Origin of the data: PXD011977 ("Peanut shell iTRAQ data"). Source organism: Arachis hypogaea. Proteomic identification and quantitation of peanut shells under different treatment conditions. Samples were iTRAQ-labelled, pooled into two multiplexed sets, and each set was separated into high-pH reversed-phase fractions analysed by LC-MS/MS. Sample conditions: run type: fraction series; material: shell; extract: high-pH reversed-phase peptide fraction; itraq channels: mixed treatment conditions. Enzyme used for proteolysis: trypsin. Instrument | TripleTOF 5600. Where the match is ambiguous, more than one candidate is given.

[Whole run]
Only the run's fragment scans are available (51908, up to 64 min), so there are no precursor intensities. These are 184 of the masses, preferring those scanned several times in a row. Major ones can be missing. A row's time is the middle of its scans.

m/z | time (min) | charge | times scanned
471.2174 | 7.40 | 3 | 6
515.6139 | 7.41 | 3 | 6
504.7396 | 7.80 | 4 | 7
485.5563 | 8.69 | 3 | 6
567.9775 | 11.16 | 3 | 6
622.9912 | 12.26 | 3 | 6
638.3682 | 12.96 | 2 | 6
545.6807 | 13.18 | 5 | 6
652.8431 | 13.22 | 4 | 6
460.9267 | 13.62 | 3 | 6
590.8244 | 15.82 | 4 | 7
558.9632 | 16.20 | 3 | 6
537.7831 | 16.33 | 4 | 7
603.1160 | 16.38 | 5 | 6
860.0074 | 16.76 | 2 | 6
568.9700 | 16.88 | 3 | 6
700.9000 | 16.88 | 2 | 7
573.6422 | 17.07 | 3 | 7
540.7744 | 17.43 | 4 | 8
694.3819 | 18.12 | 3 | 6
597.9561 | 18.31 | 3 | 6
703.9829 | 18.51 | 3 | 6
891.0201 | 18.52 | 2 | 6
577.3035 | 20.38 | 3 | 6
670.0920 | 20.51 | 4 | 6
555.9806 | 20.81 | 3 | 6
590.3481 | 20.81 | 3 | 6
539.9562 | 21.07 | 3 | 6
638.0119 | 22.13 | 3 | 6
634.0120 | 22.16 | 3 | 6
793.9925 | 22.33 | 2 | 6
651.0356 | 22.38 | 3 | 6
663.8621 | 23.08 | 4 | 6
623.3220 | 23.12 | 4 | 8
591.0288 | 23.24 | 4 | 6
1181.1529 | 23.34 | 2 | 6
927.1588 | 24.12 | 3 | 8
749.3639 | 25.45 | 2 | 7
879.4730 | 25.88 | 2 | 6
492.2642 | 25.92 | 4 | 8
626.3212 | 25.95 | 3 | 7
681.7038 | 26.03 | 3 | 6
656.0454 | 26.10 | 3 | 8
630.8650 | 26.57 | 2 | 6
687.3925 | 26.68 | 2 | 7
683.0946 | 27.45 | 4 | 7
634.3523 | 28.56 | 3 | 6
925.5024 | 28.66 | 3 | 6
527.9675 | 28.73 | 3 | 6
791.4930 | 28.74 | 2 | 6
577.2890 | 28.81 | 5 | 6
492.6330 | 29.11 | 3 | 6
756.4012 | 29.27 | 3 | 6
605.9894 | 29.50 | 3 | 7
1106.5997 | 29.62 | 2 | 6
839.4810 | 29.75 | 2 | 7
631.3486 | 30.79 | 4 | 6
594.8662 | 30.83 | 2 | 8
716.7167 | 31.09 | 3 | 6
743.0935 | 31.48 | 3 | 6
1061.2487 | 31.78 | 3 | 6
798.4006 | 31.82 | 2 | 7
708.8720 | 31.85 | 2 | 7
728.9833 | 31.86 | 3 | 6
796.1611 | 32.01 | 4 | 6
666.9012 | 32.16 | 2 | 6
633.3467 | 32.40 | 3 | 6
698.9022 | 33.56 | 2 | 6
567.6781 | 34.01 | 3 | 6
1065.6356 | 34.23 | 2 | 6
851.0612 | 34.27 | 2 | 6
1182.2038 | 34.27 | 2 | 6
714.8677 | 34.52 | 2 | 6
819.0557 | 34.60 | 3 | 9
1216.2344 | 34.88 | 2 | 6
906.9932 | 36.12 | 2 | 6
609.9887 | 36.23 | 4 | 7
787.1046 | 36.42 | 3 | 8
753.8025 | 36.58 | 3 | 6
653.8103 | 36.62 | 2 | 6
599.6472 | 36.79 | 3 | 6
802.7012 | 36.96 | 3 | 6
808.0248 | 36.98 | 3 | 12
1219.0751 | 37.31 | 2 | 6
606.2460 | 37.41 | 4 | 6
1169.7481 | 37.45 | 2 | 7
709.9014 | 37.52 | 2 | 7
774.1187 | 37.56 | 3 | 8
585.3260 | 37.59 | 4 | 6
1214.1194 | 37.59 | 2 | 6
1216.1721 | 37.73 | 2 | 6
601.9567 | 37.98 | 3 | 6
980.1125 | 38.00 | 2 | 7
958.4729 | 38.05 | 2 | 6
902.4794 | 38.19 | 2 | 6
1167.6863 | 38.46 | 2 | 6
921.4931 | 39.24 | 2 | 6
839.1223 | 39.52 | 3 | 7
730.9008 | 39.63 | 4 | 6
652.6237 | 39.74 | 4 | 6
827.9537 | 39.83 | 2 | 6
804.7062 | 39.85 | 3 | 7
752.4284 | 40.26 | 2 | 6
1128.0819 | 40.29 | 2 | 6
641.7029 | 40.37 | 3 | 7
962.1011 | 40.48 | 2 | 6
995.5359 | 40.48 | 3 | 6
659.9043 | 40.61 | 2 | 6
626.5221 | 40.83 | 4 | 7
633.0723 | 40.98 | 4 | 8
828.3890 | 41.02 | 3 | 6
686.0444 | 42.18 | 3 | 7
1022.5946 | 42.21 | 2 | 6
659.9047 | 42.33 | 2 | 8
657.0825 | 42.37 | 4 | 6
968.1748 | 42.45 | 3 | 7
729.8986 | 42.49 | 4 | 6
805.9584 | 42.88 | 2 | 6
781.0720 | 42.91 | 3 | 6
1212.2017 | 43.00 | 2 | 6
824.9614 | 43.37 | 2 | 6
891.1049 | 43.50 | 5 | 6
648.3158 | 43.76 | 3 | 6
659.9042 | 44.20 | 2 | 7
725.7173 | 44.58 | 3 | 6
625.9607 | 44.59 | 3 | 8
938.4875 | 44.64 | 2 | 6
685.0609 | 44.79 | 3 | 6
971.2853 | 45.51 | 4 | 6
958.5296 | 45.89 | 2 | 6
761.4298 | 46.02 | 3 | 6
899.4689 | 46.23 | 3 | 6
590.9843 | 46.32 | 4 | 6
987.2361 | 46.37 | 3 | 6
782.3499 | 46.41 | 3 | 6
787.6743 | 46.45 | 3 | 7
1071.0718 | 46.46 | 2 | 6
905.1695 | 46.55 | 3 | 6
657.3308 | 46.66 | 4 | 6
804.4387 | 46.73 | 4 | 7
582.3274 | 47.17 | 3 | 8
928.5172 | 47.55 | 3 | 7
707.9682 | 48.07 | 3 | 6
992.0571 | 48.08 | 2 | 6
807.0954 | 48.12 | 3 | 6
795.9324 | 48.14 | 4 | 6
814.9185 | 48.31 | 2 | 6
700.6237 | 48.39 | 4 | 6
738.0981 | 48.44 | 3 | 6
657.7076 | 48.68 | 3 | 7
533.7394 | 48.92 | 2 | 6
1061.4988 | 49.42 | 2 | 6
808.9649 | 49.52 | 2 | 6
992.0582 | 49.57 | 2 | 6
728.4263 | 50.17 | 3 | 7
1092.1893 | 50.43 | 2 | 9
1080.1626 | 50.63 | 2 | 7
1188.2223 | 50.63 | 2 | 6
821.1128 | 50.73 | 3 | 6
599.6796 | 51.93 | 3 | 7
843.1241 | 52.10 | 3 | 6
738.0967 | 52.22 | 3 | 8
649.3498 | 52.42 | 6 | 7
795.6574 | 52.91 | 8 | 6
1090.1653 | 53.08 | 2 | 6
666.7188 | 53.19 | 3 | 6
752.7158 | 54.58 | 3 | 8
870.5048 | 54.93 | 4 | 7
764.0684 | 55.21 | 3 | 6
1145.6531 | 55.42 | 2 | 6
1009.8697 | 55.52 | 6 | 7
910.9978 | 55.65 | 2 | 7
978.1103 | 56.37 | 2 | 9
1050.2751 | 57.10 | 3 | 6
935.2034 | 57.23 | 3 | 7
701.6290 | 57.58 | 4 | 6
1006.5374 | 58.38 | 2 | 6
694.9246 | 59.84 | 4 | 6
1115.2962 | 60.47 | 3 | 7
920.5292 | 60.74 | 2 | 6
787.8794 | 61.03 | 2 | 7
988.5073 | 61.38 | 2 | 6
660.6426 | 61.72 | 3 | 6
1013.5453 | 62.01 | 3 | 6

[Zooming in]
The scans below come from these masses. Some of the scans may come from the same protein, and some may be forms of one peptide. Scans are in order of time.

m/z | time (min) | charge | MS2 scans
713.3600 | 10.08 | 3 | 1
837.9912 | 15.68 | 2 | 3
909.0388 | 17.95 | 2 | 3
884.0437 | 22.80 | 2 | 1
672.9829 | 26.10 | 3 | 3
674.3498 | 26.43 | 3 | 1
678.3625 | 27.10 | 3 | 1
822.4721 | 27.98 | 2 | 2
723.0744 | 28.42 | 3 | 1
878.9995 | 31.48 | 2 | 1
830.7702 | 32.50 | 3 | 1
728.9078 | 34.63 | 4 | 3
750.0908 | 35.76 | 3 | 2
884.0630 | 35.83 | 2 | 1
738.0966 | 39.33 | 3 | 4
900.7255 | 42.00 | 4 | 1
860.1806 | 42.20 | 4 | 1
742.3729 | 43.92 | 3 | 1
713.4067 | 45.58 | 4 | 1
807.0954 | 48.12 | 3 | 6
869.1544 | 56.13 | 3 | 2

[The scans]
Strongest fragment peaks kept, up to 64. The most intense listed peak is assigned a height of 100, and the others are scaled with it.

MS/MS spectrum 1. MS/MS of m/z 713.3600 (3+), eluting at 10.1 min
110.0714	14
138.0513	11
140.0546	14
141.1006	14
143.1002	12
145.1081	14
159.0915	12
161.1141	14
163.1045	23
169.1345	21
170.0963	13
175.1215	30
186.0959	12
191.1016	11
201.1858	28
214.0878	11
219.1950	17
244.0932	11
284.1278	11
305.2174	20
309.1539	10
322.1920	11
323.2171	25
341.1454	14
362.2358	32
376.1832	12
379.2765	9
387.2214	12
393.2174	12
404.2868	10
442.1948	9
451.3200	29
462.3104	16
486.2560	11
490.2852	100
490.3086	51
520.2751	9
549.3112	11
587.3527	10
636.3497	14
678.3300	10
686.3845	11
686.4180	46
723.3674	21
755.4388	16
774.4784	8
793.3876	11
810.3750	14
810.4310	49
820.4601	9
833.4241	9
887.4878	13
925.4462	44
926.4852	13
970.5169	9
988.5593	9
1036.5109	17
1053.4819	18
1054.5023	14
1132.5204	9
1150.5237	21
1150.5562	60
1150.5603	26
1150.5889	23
Top hit: (itraq8)-GQPVSNTPQDSSSGVAFR
Estimated probability: 0.99
Alternative assignments: none
Peaks accounted for: 490.29: b2, 1150.56: y11, 686.42: b4, 925.45: y9, 362.24: b1, 175.12: y1, 723.37: y7, 1053.48: y10, 755.44: b5-H2O, 341.15: int PQD, 636.35: y6, 887.49: b6, 393.22: y3, 322.19: y2, 549.31: y5, 793.39: y8-NH3, 587.35: b3, 1132.52: y11-H2O, 442.19: int TPQD, 970.52: b7-H2O

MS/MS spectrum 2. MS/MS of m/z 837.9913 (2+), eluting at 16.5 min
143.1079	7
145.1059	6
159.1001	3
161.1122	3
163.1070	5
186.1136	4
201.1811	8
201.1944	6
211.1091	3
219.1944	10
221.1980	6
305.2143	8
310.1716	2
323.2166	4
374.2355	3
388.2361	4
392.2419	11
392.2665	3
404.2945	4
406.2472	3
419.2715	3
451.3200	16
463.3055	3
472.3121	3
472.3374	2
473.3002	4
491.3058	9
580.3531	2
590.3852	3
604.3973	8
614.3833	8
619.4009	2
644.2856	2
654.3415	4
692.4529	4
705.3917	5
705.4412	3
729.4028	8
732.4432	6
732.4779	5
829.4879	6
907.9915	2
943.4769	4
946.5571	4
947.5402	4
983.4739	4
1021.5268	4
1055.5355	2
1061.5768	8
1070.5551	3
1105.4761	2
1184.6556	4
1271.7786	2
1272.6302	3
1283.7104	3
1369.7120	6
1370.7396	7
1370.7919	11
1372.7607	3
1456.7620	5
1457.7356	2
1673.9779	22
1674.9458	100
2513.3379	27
Top hit: (itraq8)-SVIQVDDYK(itraq8)
Estimated probability: 0.99
Alternative assignments: none
Peaks accounted for: 1674.95: prec, 451.32: y1, 392.24: b1, 491.31: b2, 614.38: y2, 305.21: tag ion, 1061.58: b7, 729.40: y3, 604.40: b3, 732.44: b4, 473.30: b2-H2O, 1184.66: y7, 946.56: b6, 1283.71: y8

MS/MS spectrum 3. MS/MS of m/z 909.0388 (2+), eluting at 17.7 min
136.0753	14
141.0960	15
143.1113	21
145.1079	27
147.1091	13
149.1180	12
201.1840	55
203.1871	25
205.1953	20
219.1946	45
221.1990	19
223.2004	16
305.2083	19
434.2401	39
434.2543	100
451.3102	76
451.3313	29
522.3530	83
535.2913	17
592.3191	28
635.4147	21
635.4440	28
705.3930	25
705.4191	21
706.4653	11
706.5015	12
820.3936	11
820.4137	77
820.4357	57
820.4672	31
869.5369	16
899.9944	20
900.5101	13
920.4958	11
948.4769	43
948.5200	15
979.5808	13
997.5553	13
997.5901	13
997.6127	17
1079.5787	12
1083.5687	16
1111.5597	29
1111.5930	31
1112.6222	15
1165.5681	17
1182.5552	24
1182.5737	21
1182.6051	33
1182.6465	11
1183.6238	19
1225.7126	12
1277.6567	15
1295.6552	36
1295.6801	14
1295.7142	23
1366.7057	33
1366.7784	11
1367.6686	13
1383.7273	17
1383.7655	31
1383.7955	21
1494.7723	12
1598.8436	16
Top hit: (itraq8)-ETGLDQYAIAK(itraq8)
Estimated probability: 0.99
Alternative assignments: none
Peaks accounted for: 434.25: b1, 522.35: y2, 451.31: y1, 820.44: b5, 948.48: b6, 1182.61: b8, 1366.71: b10, 1383.77: y10, 1111.56: b7, 592.32: b3, 635.44: y3, 705.42: b4, 899.99: prec-H2O²⁺, 1165.57: b8-NH3, 869.54: y5, 1112.62: y7, 1277.66: b9-H2O, 1295.68: b9, 136.08: imm. Y, 900.51: prec-NH3²⁺, 997.59: y6, 1225.71: y8, 1366.78: y10-NH3, 706.47: y4, 920.50: a6

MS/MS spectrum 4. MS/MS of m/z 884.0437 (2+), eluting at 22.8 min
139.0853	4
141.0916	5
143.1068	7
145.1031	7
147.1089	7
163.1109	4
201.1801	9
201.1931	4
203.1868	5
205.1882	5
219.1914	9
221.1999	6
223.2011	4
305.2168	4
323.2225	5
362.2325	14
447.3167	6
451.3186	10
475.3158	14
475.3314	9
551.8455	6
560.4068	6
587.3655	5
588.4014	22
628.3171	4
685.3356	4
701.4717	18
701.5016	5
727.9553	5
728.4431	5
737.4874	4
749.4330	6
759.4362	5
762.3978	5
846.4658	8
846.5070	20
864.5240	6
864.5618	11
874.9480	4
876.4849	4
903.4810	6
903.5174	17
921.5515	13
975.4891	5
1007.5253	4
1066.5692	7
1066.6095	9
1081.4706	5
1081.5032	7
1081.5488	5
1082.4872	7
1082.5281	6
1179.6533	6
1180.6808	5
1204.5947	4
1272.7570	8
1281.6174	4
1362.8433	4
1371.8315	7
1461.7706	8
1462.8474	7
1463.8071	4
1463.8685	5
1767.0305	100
Top hit: (itraq8)-GILLYGPPGSGK(itraq8)
Estimated probability: 0.99
Alternative assignments: none
Peaks accounted for: 588.40: b3, 846.51: y6, 903.52: y7, 475.32: b2, 362.23: b1, 864.56: b5, 451.32: y1, 1066.57: y8, 1179.65: y9, 447.32: a2, 560.41: a3, 749.43: y5

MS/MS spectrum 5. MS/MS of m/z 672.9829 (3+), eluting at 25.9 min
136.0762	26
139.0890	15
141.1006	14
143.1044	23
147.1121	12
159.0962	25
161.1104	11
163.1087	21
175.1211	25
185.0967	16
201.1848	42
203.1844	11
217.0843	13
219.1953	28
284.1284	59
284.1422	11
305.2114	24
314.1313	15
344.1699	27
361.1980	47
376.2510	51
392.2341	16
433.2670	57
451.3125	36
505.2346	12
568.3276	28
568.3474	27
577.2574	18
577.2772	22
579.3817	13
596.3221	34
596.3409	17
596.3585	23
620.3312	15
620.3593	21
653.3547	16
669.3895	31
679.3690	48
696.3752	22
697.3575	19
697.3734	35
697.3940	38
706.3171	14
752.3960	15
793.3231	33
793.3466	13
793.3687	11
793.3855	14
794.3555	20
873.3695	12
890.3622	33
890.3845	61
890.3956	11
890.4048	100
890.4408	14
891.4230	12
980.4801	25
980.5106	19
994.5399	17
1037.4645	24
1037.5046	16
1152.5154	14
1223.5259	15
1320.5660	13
Top hit: (itraq8)-AGYTPADFPSESEWR
Estimated probability: 0.99
Alternative assignments: none
Peaks accounted for: 890.40: y7, 433.27: b2, 376.25: b1, 679.37: b4-H2O, 361.20: y2, 697.37: b4, 669.39: a4, 344.17: y2-NH3, 568.35: a3, 136.08: imm. Y, 175.12: y1, 1037.46: y8, 305.21: tag ion, 577.28: y4, 980.51: b7, 596.34: b3, 1223.53: y10, 1152.52: y9, 706.32: y5, 793.35: y6, 1320.57: y11, 873.37: y7-NH3

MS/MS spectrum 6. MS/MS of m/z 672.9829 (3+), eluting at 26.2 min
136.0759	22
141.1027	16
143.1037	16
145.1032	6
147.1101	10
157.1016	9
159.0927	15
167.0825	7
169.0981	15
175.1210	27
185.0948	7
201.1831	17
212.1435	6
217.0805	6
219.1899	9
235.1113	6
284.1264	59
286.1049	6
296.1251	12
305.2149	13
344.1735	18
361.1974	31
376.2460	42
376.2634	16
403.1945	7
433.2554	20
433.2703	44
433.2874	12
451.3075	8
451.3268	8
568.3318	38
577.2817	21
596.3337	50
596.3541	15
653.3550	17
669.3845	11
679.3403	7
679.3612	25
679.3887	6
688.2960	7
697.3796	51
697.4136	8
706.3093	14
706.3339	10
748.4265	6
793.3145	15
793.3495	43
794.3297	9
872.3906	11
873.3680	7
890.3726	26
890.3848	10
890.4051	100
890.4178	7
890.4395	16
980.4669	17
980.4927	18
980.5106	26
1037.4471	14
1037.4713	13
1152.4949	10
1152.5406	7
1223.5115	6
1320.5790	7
The same precursor as scan 5 and at about the same time. The peaks in common include that scan's y4, y5, y6, y7, y8, y9, y10 and y11.
Top hit: (itraq8)-AGYTPADFPSESEWR
Estimated probability: 0.99
Alternative assignments: none
Peaks accounted for: 890.41: y7, 697.38: b4, 596.33: b3, 433.27: b2, 793.35: y6, 376.25: b1, 568.33: a3, 361.20: y2, 175.12: y1, 679.36: b4-H2O, 136.08: imm. Y, 577.28: y4, 344.17: y2-NH3, 980.49: b7, 141.10: int PA-CO, 159.09: imm. W, 169.10: int PA, 706.31: y5, 1037.47: y8, 872.39: y7-H2O, 669.38: a4, 1152.49: y9, 1320.58: y11, 688.30: y5-H2O, 873.37: y7-NH3, 1223.51: y10, 217.08: int SE

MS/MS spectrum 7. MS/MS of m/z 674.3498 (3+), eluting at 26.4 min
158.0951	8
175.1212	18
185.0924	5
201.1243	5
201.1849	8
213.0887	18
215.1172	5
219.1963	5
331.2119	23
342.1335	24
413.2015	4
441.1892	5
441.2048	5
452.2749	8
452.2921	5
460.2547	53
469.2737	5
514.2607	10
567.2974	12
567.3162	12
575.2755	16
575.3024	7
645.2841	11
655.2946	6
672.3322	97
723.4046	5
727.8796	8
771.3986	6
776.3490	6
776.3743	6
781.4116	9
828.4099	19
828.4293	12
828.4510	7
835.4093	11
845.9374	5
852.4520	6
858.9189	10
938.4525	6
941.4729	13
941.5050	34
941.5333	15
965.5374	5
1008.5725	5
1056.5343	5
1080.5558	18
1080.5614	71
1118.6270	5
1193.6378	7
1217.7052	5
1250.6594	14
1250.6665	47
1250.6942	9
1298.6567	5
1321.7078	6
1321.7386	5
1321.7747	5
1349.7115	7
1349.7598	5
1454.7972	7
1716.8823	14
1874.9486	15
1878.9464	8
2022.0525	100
Top hit: (itraq8)-FDREIDIGVPDEVGR
Estimated probability: 0.99
Alternative assignments: none
Peaks accounted for: 672.33: y6, 1080.56: b6, 460.25: y4, 1250.67: b8, 941.51: y9, 331.21: y3, 175.12: y1, 213.09: int PD, 575.28: y5, 567.32: b2, 828.43: y8, 835.41: b4-NH3, 514.26: int DREI, 781.41: b11²⁺, 158.10: y1-NH3, 727.88: y13²⁺, 452.27: b1, 1193.64: b7, 852.45: b4, 655.29: y6-NH3, 771.40: y7, 185.09: int PD-CO, 965.54: b5, 1321.74: a9, 215.12: y2-NH3, 1298.66: y12, 723.40: b3, 845.94: b12²⁺, 1056.53: y10, 1349.76: b9

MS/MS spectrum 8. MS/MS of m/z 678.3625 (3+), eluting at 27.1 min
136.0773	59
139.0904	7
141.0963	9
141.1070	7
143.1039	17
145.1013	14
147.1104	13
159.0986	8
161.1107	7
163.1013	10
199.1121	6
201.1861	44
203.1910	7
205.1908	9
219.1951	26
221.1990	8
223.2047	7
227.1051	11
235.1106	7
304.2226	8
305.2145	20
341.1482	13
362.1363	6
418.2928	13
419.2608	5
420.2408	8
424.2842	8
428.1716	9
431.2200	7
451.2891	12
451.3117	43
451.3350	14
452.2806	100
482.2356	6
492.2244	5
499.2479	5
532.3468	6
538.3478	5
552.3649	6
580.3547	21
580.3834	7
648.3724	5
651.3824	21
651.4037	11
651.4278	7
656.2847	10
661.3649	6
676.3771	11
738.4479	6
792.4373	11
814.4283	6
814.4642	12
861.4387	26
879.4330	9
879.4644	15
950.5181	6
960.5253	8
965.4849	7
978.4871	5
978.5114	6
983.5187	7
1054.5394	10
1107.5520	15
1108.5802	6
Top hit: (itraq8)-LEEYGSAIQDATK(itraq8)
Estimated probability: 0.90
Alternative assignments: none
Peaks accounted for: 136.08: imm. Y, 451.31: y1, 418.29: b1, 676.38: b3, 1054.54: b7, 965.48: b6-H2O, 552.36: y2, 648.37: a3

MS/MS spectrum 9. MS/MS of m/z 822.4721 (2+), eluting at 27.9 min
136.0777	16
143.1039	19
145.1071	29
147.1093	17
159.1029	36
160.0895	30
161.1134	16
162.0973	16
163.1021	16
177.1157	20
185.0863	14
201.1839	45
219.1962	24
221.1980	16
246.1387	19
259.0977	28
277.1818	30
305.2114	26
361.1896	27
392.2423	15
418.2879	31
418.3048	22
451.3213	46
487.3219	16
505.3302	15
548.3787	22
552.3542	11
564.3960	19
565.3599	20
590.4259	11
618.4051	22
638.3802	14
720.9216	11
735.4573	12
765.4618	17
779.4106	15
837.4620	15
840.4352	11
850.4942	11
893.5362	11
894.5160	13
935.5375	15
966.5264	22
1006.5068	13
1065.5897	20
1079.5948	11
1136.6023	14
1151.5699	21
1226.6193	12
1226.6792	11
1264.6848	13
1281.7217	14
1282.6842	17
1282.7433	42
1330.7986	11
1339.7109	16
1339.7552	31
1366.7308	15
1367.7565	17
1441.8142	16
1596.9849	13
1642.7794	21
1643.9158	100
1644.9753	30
Top hit: (itraq8)-LFLGDDDIK(itraq8)
Estimated probability: 0.90
Alternative assignments: none
Peaks accounted for: 451.32: y1, 305.21: tag ion, 418.30: b1, 565.36: b2, 564.40: y2, 735.46: b4, 850.49: b5, 1079.59: y7, 1226.68: y8

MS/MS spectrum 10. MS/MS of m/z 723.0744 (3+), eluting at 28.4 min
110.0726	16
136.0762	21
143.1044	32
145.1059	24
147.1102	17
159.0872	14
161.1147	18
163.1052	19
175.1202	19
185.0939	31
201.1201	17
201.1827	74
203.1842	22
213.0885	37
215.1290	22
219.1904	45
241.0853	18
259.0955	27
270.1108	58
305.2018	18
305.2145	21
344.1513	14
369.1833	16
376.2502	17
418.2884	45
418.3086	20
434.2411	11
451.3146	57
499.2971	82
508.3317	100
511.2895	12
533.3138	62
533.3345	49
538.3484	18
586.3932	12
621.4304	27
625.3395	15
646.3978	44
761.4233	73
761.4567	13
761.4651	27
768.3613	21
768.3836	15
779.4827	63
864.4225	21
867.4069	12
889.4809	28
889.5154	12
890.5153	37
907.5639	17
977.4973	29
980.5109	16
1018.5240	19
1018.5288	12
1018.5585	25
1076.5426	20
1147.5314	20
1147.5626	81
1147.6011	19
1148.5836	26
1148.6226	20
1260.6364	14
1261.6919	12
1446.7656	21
Top hit: (itraq8)-IDIDQEEIQGTLGK(itraq8)
Estimated probability: 0.99
Alternative assignments: none
Peaks accounted for: 508.33: y2, 1147.56: b7, 761.42: b4, 779.48: y5, 533.31: b2, 451.31: y1, 418.29: b1, 646.40: b3, 890.52: y6-NH3, 889.48: b5, 761.47: y5-H2O, 1260.64: b8, 889.52: y6-H2O, 1261.69: y9-NH3, 1018.53: b6

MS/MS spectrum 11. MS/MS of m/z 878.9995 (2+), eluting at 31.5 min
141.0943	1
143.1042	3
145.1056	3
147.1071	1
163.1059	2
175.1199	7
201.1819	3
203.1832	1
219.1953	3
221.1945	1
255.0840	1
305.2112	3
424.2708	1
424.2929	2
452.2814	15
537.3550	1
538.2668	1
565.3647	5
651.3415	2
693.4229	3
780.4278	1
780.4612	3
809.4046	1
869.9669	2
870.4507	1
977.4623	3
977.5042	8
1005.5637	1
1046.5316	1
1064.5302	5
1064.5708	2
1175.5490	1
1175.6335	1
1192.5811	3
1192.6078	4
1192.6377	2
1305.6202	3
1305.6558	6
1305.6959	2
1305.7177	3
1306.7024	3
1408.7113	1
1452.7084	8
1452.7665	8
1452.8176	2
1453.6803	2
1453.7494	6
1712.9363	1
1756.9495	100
Top hit: (itraq8)-FIQSPAGTLTFDR
Estimated probability: 0.99
Alternative assignments: none
Peaks accounted for: 1756.95: prec, 452.28: b1, 977.50: y9, 175.12: y1, 565.36: b2, 1064.53: y10, 1192.61: y11, 693.42: b3, 780.46: b4, 305.21: tag ion, 424.29: a1, 869.97: prec-H2O²⁺, 1305.70: y12, 651.34: y5, 538.27: y4, 1175.55: y11-NH3, 1005.56: b7, 809.40: y7, 1046.53: y10-H2O, 870.45: prec-NH3²⁺

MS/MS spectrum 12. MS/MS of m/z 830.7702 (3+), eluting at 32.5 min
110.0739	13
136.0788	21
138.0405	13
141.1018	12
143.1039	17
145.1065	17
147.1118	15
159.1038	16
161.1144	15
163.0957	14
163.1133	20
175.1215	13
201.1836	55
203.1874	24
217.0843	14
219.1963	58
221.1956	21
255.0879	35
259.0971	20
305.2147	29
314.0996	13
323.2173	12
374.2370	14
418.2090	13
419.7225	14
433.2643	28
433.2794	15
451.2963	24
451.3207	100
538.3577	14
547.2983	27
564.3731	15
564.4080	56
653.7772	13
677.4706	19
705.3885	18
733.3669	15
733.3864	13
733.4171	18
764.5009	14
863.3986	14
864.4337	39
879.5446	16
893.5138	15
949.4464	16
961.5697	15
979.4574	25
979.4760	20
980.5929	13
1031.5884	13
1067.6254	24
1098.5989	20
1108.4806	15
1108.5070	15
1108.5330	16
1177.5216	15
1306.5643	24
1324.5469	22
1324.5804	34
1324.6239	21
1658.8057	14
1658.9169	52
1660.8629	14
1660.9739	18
Top hit: (itraq8)-QNWMDESEVSTDSILK(itraq8)
Estimated probability: 0.99
Alternative assignments: none
Peaks accounted for: 451.32: y1, 564.41: y2, 864.43: b4, 1324.58: b8, 305.21: tag ion, 433.26: b1, 979.46: b5, 1306.56: b8-H2O, 1067.63: y7, 705.39: a3, 879.54: y5, 1177.52: b7-H2O, 1108.51: b6, 733.39: b3, 980.59: y6

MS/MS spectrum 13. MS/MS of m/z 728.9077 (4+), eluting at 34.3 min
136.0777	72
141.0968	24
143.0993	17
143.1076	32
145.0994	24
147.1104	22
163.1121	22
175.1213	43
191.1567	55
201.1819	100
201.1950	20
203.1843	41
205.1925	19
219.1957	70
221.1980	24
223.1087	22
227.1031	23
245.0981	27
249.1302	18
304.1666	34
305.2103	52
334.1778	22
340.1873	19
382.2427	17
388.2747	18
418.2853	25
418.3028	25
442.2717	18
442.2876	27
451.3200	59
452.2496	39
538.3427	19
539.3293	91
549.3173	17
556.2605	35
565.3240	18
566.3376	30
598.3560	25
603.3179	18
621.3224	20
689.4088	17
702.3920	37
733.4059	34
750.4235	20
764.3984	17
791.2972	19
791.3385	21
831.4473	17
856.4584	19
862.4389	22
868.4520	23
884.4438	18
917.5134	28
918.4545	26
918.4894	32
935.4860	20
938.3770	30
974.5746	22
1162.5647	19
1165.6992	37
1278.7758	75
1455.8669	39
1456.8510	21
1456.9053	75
Top hit: (itraq8)-LAEDK(itraq8)IPELTDIVGDEDK(itraq8)
Estimated probability: 0.90
Alternative assignments: none
Peaks accounted for: 1278.78: b6, 451.32: y1, 305.21: tag ion, 1165.70: b5, 733.41: b4, 566.34: y2, 917.51: b11²⁺, 418.30: b1, 549.32: y2-NH3

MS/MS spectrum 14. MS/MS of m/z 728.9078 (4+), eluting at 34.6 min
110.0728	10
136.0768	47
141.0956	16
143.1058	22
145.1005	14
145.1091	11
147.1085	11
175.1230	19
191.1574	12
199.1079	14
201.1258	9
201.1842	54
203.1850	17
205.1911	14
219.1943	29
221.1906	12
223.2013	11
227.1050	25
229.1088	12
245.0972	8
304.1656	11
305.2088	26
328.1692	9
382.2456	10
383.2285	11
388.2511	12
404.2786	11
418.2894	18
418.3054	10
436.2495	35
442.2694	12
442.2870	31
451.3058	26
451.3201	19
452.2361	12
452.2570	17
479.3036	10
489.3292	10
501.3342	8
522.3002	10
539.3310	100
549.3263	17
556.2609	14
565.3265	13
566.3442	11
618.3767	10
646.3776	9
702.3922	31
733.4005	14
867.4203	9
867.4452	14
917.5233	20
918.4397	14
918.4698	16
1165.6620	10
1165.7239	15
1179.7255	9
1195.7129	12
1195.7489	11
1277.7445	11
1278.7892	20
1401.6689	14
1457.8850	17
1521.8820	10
The same precursor as scan 13 and at about the same time. Shared peaks include that scan's b4, b5, b6, b11²⁺, y1 and y2.
Top hit: (itraq8)-LAEDK(itraq8)IPELTDIVGDEDK(itraq8)
Estimated probability: 0.99
Alternative assignments: none
Peaks accounted for: 917.52: b11²⁺, 1278.79: b6, 451.32: y1, 418.29: b1, 549.33: y2-NH3, 1165.72: b5, 867.45: y5, 733.40: b4, 566.34: y2, 489.33: b2, 618.38: b3

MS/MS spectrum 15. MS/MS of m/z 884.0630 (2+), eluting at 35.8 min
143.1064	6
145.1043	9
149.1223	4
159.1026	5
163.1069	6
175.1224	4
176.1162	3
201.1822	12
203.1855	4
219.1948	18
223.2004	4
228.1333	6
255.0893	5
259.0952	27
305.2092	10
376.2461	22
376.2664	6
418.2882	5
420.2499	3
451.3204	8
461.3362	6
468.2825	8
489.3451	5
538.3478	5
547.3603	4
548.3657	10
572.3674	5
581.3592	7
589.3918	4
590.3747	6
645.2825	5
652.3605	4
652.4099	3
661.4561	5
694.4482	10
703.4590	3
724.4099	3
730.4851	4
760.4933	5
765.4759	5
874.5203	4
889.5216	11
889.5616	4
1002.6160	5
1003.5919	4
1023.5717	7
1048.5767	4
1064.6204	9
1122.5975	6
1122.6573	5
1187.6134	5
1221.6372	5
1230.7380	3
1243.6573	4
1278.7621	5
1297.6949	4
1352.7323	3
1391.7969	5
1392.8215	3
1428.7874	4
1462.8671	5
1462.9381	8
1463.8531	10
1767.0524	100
Top hit: (itraq8)-AITLGEILNSK(itraq8)
Estimated probability: 0.99
Alternative assignments: none
Peaks accounted for: 376.25: b1, 889.52: b6, 305.21: tag ion, 1064.62: y7, 451.32: y1, 461.34: a2, 590.37: b3, 1002.62: b7, 1278.76: y9, 765.48: y4, 538.35: y2, 572.37: b3-H2O, 760.49: b5, 703.46: b4

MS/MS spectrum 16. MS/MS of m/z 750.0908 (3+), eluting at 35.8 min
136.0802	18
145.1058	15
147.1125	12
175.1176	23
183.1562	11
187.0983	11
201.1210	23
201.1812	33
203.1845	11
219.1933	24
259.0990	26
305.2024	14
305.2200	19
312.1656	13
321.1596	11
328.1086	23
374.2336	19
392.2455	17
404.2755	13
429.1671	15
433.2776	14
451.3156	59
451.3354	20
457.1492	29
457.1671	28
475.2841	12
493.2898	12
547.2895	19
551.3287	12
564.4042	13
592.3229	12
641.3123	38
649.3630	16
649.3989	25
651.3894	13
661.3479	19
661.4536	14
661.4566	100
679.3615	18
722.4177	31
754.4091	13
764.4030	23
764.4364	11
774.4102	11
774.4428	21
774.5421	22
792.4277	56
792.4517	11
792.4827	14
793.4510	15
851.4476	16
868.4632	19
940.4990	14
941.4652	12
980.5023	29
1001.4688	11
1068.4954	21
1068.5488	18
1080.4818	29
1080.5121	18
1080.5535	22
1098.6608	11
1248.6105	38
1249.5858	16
Top hit: (itraq8)-ADTSIPDDELLIPLK(itraq8)
Estimated probability: 0.99
Alternative assignments: none
Peaks accounted for: 451.32: y1, 1248.61: b9, 774.54: y4, 774.44: b5-H2O, 661.35: b4-H2O, 679.36: b4, 661.45: y3, 564.40: y2, 592.32: b3, 792.45: b5

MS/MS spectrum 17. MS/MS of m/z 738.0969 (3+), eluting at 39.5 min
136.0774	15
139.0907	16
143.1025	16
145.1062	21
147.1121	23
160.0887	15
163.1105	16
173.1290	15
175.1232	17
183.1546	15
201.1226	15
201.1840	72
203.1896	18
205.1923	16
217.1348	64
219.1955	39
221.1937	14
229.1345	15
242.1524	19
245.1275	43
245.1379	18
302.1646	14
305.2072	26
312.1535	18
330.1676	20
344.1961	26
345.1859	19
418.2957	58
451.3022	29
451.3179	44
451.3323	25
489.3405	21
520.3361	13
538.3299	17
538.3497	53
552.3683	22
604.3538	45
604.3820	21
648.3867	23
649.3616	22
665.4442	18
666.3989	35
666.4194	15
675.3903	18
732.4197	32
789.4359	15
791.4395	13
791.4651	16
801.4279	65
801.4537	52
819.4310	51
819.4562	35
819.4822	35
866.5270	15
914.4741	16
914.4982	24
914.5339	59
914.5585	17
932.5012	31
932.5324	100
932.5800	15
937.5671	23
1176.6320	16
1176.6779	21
Top hit: (itraq8)-LADAGSIPFVASIQSK(itraq8)
Estimated probability: 0.99
Alternative assignments: none
Peaks accounted for: 932.53: b7, 914.53: b7-H2O, 418.30: b1, 538.35: y2, 801.45: b6-H2O, 604.35: b3, 451.32: y1, 666.40: y3, 819.46: b6, 732.42: b5, 344.20: int PFV, 648.39: y3-H2O, 937.57: y6, 489.34: b2, 1176.68: b9, 675.39: b4, 866.53: y5, 520.34: y2-H2O

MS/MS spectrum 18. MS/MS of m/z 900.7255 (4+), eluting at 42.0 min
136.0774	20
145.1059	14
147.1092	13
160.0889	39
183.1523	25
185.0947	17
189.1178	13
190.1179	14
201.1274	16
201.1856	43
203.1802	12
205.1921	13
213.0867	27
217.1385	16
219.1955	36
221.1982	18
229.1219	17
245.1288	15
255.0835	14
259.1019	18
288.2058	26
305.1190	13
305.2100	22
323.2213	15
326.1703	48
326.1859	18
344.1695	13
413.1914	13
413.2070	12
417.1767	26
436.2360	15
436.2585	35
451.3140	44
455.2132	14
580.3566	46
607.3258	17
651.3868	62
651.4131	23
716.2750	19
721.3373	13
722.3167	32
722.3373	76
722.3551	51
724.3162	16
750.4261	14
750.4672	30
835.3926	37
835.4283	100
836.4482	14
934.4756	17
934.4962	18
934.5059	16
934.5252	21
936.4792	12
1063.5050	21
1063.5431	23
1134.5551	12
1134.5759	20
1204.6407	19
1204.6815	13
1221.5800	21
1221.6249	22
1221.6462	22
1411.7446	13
Top hit: (itraq8)-MGNDLVEASPLDSSATPFGDSPDLEVAEK(itraq8)
Estimated probability: 0.90
Alternative assignments: none
Peaks accounted for: 835.43: b5, 722.34: b4, 651.39: y3, 326.17: int PLD, 580.36: y2, 451.31: y1, 436.26: b1, 750.47: y4, 417.18: int PFGD, 1063.54: b7, 1221.62: b9, 305.21: tag ion, 1134.58: b8, 934.50: b6, 607.33: b3, 455.21: int PDLE, 1204.68: y8

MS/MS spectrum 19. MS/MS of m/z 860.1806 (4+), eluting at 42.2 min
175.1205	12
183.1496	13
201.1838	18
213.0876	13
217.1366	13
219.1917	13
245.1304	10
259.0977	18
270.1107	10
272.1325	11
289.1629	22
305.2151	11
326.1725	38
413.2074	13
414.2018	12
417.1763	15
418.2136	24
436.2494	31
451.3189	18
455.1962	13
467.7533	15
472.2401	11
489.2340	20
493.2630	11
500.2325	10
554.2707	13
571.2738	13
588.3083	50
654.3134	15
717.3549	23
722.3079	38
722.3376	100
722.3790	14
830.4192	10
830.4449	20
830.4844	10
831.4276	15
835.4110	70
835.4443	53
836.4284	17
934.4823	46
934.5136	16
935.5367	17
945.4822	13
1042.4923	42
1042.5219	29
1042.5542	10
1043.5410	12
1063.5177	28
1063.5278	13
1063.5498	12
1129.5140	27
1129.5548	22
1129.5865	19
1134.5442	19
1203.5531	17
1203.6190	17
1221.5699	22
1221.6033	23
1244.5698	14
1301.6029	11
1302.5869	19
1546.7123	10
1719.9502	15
Top hit: (itraq8)-MGNDLVEASPLDSSATPFGDSPDLEVAENR
Estimated probability: 0.99
Alternative assignments: none
Peaks accounted for: 722.34: b4, 835.44: b5, 588.31: y5, 934.48: b6, 326.17: int PLD, 436.25: b1, 1042.52: y9, 717.35: y6, 1221.60: b9, 289.16: y2, 1129.55: y10, 489.23: y4, 830.44: y7, 1203.62: b9-H2O, 417.18: int PFGD, 1244.57: y11, 945.48: y8, 213.09: int PD, 571.27: y5-NH3, 217.14: int PF-CO, 413.21: int SPLD, 414.20: int VAEN, 175.12: y1, 1063.55: b7, 305.22: tag ion, 1301.60: y12, 272.13: y2-NH3, 245.13: int PF

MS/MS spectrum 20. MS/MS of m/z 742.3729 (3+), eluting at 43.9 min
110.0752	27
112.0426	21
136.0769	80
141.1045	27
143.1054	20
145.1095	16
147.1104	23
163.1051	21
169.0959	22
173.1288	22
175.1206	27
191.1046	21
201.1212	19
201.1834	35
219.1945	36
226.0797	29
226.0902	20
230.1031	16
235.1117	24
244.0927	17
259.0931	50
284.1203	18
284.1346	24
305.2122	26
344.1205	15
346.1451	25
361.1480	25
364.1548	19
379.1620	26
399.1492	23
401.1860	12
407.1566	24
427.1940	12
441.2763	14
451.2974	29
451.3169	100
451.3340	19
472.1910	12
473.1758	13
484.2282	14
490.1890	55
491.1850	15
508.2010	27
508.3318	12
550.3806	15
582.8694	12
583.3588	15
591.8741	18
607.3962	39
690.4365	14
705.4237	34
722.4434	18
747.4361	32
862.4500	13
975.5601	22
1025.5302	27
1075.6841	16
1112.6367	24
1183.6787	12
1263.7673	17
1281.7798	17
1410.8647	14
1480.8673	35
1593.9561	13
Top hit: (ac)-SNYTVESFMVDSTDGVK(itraq8)
Estimated probability: 0.99
Alternative assignments: none
Peaks accounted for: 451.32: y1, 136.08: imm. Y, 490.19: b4-H2O, 607.40: y3, 226.08: b2-H2O, 1025.53: y7, 508.20: b4, 379.16: a3, 305.21: tag ion, 407.16: b3, 722.44: y4, 244.09: b2, 491.19: b4-NH3, 550.38: y2

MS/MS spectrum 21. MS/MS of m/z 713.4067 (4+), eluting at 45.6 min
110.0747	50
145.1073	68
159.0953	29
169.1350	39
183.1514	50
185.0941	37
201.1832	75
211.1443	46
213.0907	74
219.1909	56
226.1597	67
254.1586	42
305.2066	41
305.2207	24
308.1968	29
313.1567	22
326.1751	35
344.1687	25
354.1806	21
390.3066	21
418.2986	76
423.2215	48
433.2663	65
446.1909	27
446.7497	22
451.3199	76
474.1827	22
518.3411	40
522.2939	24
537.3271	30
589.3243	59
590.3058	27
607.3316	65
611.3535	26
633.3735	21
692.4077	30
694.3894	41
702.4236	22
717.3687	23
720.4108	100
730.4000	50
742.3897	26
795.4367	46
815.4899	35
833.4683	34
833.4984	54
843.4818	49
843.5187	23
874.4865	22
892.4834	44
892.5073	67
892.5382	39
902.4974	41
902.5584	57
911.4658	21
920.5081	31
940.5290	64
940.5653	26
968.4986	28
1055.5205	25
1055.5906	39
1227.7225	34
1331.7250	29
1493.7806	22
Top hit: (itraq8)-QSSLLSPPLPLPDLPVPTNEK(itraq8)
Estimated probability: 0.90
Alternative assignments: none
Peaks accounted for: 720.41: b4, 451.32: y1, 892.51: y5, 226.16: y1²⁺, 433.27: b1, 607.33: b3, 589.32: b3-H2O, 833.50: b5, 423.22: int PLPD, 795.44: y4, 694.39: y3, 815.49: b5-H2O, 1227.72: b9, 308.20: int PPL, 590.31: b3-NH3, 874.49: y5-H2O, 446.75: y5²⁺

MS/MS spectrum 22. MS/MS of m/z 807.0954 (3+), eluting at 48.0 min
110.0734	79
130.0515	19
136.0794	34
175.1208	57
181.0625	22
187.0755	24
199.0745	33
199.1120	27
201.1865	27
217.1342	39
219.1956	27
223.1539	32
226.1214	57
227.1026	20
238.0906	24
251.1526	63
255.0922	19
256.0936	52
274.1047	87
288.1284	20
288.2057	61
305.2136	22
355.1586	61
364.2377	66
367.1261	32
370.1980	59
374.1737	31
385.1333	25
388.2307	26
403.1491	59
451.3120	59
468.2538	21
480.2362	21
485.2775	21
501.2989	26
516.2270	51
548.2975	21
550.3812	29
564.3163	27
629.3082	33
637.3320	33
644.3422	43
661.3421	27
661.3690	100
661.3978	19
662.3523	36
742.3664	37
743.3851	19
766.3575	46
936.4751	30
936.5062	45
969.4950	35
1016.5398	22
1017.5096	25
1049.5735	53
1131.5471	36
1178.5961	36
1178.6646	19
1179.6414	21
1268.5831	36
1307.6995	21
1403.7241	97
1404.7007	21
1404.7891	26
Top hit: (ac)-SSGELLHIHPQELQFPFELR
Estimated probability: 0.99
Alternative assignments: none
Peaks accounted for: 661.37: y5, 1403.72: y11, 274.10: b3, 110.07: imm. H, 364.24: int LLH, 288.21: y2, 403.15: b4, 175.12: y1, 1049.57: y8, 256.09: b3-H2O, 516.23: b5, 936.51: y7, 644.34: y5-NH3, 742.37: b13²⁺, 199.07: b2-H2O, 629.31: b6, 374.17: int PFE, 564.32: y4, 501.30: int LHIH, 385.13: b4-H2O, 130.05: b1

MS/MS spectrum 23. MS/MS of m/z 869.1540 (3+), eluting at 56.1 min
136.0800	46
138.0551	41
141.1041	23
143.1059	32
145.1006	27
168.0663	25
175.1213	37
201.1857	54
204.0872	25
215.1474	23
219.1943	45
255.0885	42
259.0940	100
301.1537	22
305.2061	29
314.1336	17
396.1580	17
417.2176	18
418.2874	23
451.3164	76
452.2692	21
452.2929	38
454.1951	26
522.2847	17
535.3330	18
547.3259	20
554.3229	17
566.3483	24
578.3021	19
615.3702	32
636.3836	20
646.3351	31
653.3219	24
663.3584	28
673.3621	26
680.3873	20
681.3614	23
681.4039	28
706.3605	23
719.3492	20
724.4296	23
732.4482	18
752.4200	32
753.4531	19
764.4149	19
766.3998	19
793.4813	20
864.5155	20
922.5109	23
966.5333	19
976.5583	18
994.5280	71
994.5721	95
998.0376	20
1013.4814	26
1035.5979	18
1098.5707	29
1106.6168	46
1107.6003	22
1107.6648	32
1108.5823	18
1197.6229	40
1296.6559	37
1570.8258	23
Top hit: (itraq8)-FTQAIELYTQAIELNDK(itraq8)
Estimated probability: 0.99
Alternative assignments: none
Peaks accounted for: 451.32: y1, 1106.62: y7, 752.42: b4, 663.36: y3-NH3, 566.35: y2, 1570.83: b11, 922.51: y5, 724.43: a4, 680.39: y3, 793.48: y4, 1035.60: y6

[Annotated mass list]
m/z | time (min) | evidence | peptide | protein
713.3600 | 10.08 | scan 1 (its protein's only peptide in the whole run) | (itraq8)-GQPVSNTPQDSSSGVAFR | Derlin (A0A445DXZ8) (rests on one peptide)
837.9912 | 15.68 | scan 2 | (itraq8)-SVIQVDDYK(itraq8) | Mitochondrial carnitine/acylcarnitine carrier-like protein (A0A444WVX3)
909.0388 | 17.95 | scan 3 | (itraq8)-ETGLDQYAIAK(itraq8) | CCT-theta (A0A445B155)
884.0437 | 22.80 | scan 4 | (itraq8)-GILLYGPPGSGK(itraq8) | Cell division cycle protein 48 (A0A445CRD7)
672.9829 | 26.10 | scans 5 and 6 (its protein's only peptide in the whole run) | (itraq8)-AGYTPADFPSESEWR | Glutathione synthetase (A0A444YK58) (rests on one peptide)
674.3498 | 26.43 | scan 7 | (itraq8)-FDREIDIGVPDEVGR | Cell division cycle protein 48 (A0A445CRD7)
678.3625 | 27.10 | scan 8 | (itraq8)-LEEYGSAIQDATK(itraq8) | Uncharacterized protein (A0A445D3U1)
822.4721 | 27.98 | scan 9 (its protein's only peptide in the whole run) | (itraq8)-LFLGDDDIK(itraq8) | Peptidase A1 domain-containing protein (A0A444WQ69) (rests on one peptide)
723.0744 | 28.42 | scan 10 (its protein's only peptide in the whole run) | (itraq8)-IDIDQEEIQGTLGK(itraq8) | Thioredoxin domain-containing protein (A0A445DM43) (rests on one peptide)
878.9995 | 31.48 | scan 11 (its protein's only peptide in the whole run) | (itraq8)-FIQSPAGTLTFDR | Purple acid phosphatase (A0A445DPC3) (rests on one peptide)
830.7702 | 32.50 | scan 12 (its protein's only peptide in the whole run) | (itraq8)-QNWMDESEVSTDSILK(itraq8) | DUF7906 domain-containing protein (A0A445EMB8) (rests on one peptide)
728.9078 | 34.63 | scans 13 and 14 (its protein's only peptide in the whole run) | (itraq8)-LAEDK(itraq8)IPELTDIVGDEDK(itraq8) | Nucleolar protein 56 (A0A444Z111) (rests on one peptide)
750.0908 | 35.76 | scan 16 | (itraq8)-ADTSIPDDELLIPLK(itraq8) | Selenoprotein O (A0A444XUR1)
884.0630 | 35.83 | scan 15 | (itraq8)-AITLGEILNSK(itraq8) | Selenoprotein O (A0A444XUR1)
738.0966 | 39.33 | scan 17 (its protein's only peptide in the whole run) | (itraq8)-LADAGSIPFVASIQSK(itraq8) | Pectin methylesterase (A0A444WXS9) (rests on one peptide)
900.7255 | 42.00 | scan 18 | (itraq8)-MGNDLVEASPLDSSATPFGDSPDLEVAEK(itraq8) | RCC1-like domain-containing protein (A0A444WRX0)
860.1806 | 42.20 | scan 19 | (itraq8)-MGNDLVEASPLDSSATPFGDSPDLEVAENR | a variant or close relative of RCC1-like domain-containing protein (A0A444WRX0)
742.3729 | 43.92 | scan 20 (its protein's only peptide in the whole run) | (ac)-SNYTVESFMVDSTDGVK(itraq8) | Xaa-Pro dipeptidyl-peptidase-like domain-containing protein (A0A444XTX1) (rests on one peptide)
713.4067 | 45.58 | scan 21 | (itraq8)-QSSLLSPPLPLPDLPVPTNEK(itraq8) | FAM86 N-terminal domain-containing protein (A0A445CNL7)
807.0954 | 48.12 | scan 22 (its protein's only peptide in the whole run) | (ac)-SSGELLHIHPQELQFPFELR | MSP domain-containing protein (A0A445ALD8) (rests on one peptide)
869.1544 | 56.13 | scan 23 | (itraq8)-FTQAIELYTQAIELNDK(itraq8) | Uncharacterized protein (A0A445D3U1)

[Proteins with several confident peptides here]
- Scans 4 and 7: 2 peptides of Cell division cycle protein 48 (Ahy_A06g028577, A0A445CRD7). These scans cover residues 255-266 and 378-392 of its 817 residues.
- Scans 8 and 23: 2 peptides of Uncharacterized protein (Ahy_A05g023543, A0A445D3U1). These scans cover residues 39-55 and 70-82 of its 134 residues.
- Scans 15 and 16: 2 peptides of Selenoprotein O (Ahy_B09g099457, A0A444XUR1). These scans cover residues 188-198 and 502-516 of its 624 residues.
- Scans 18 and 19: 2 peptides of RCC1-like domain-containing protein (Ahy_Scaffold1g106750, A0A444WRX0) or of its close relatives.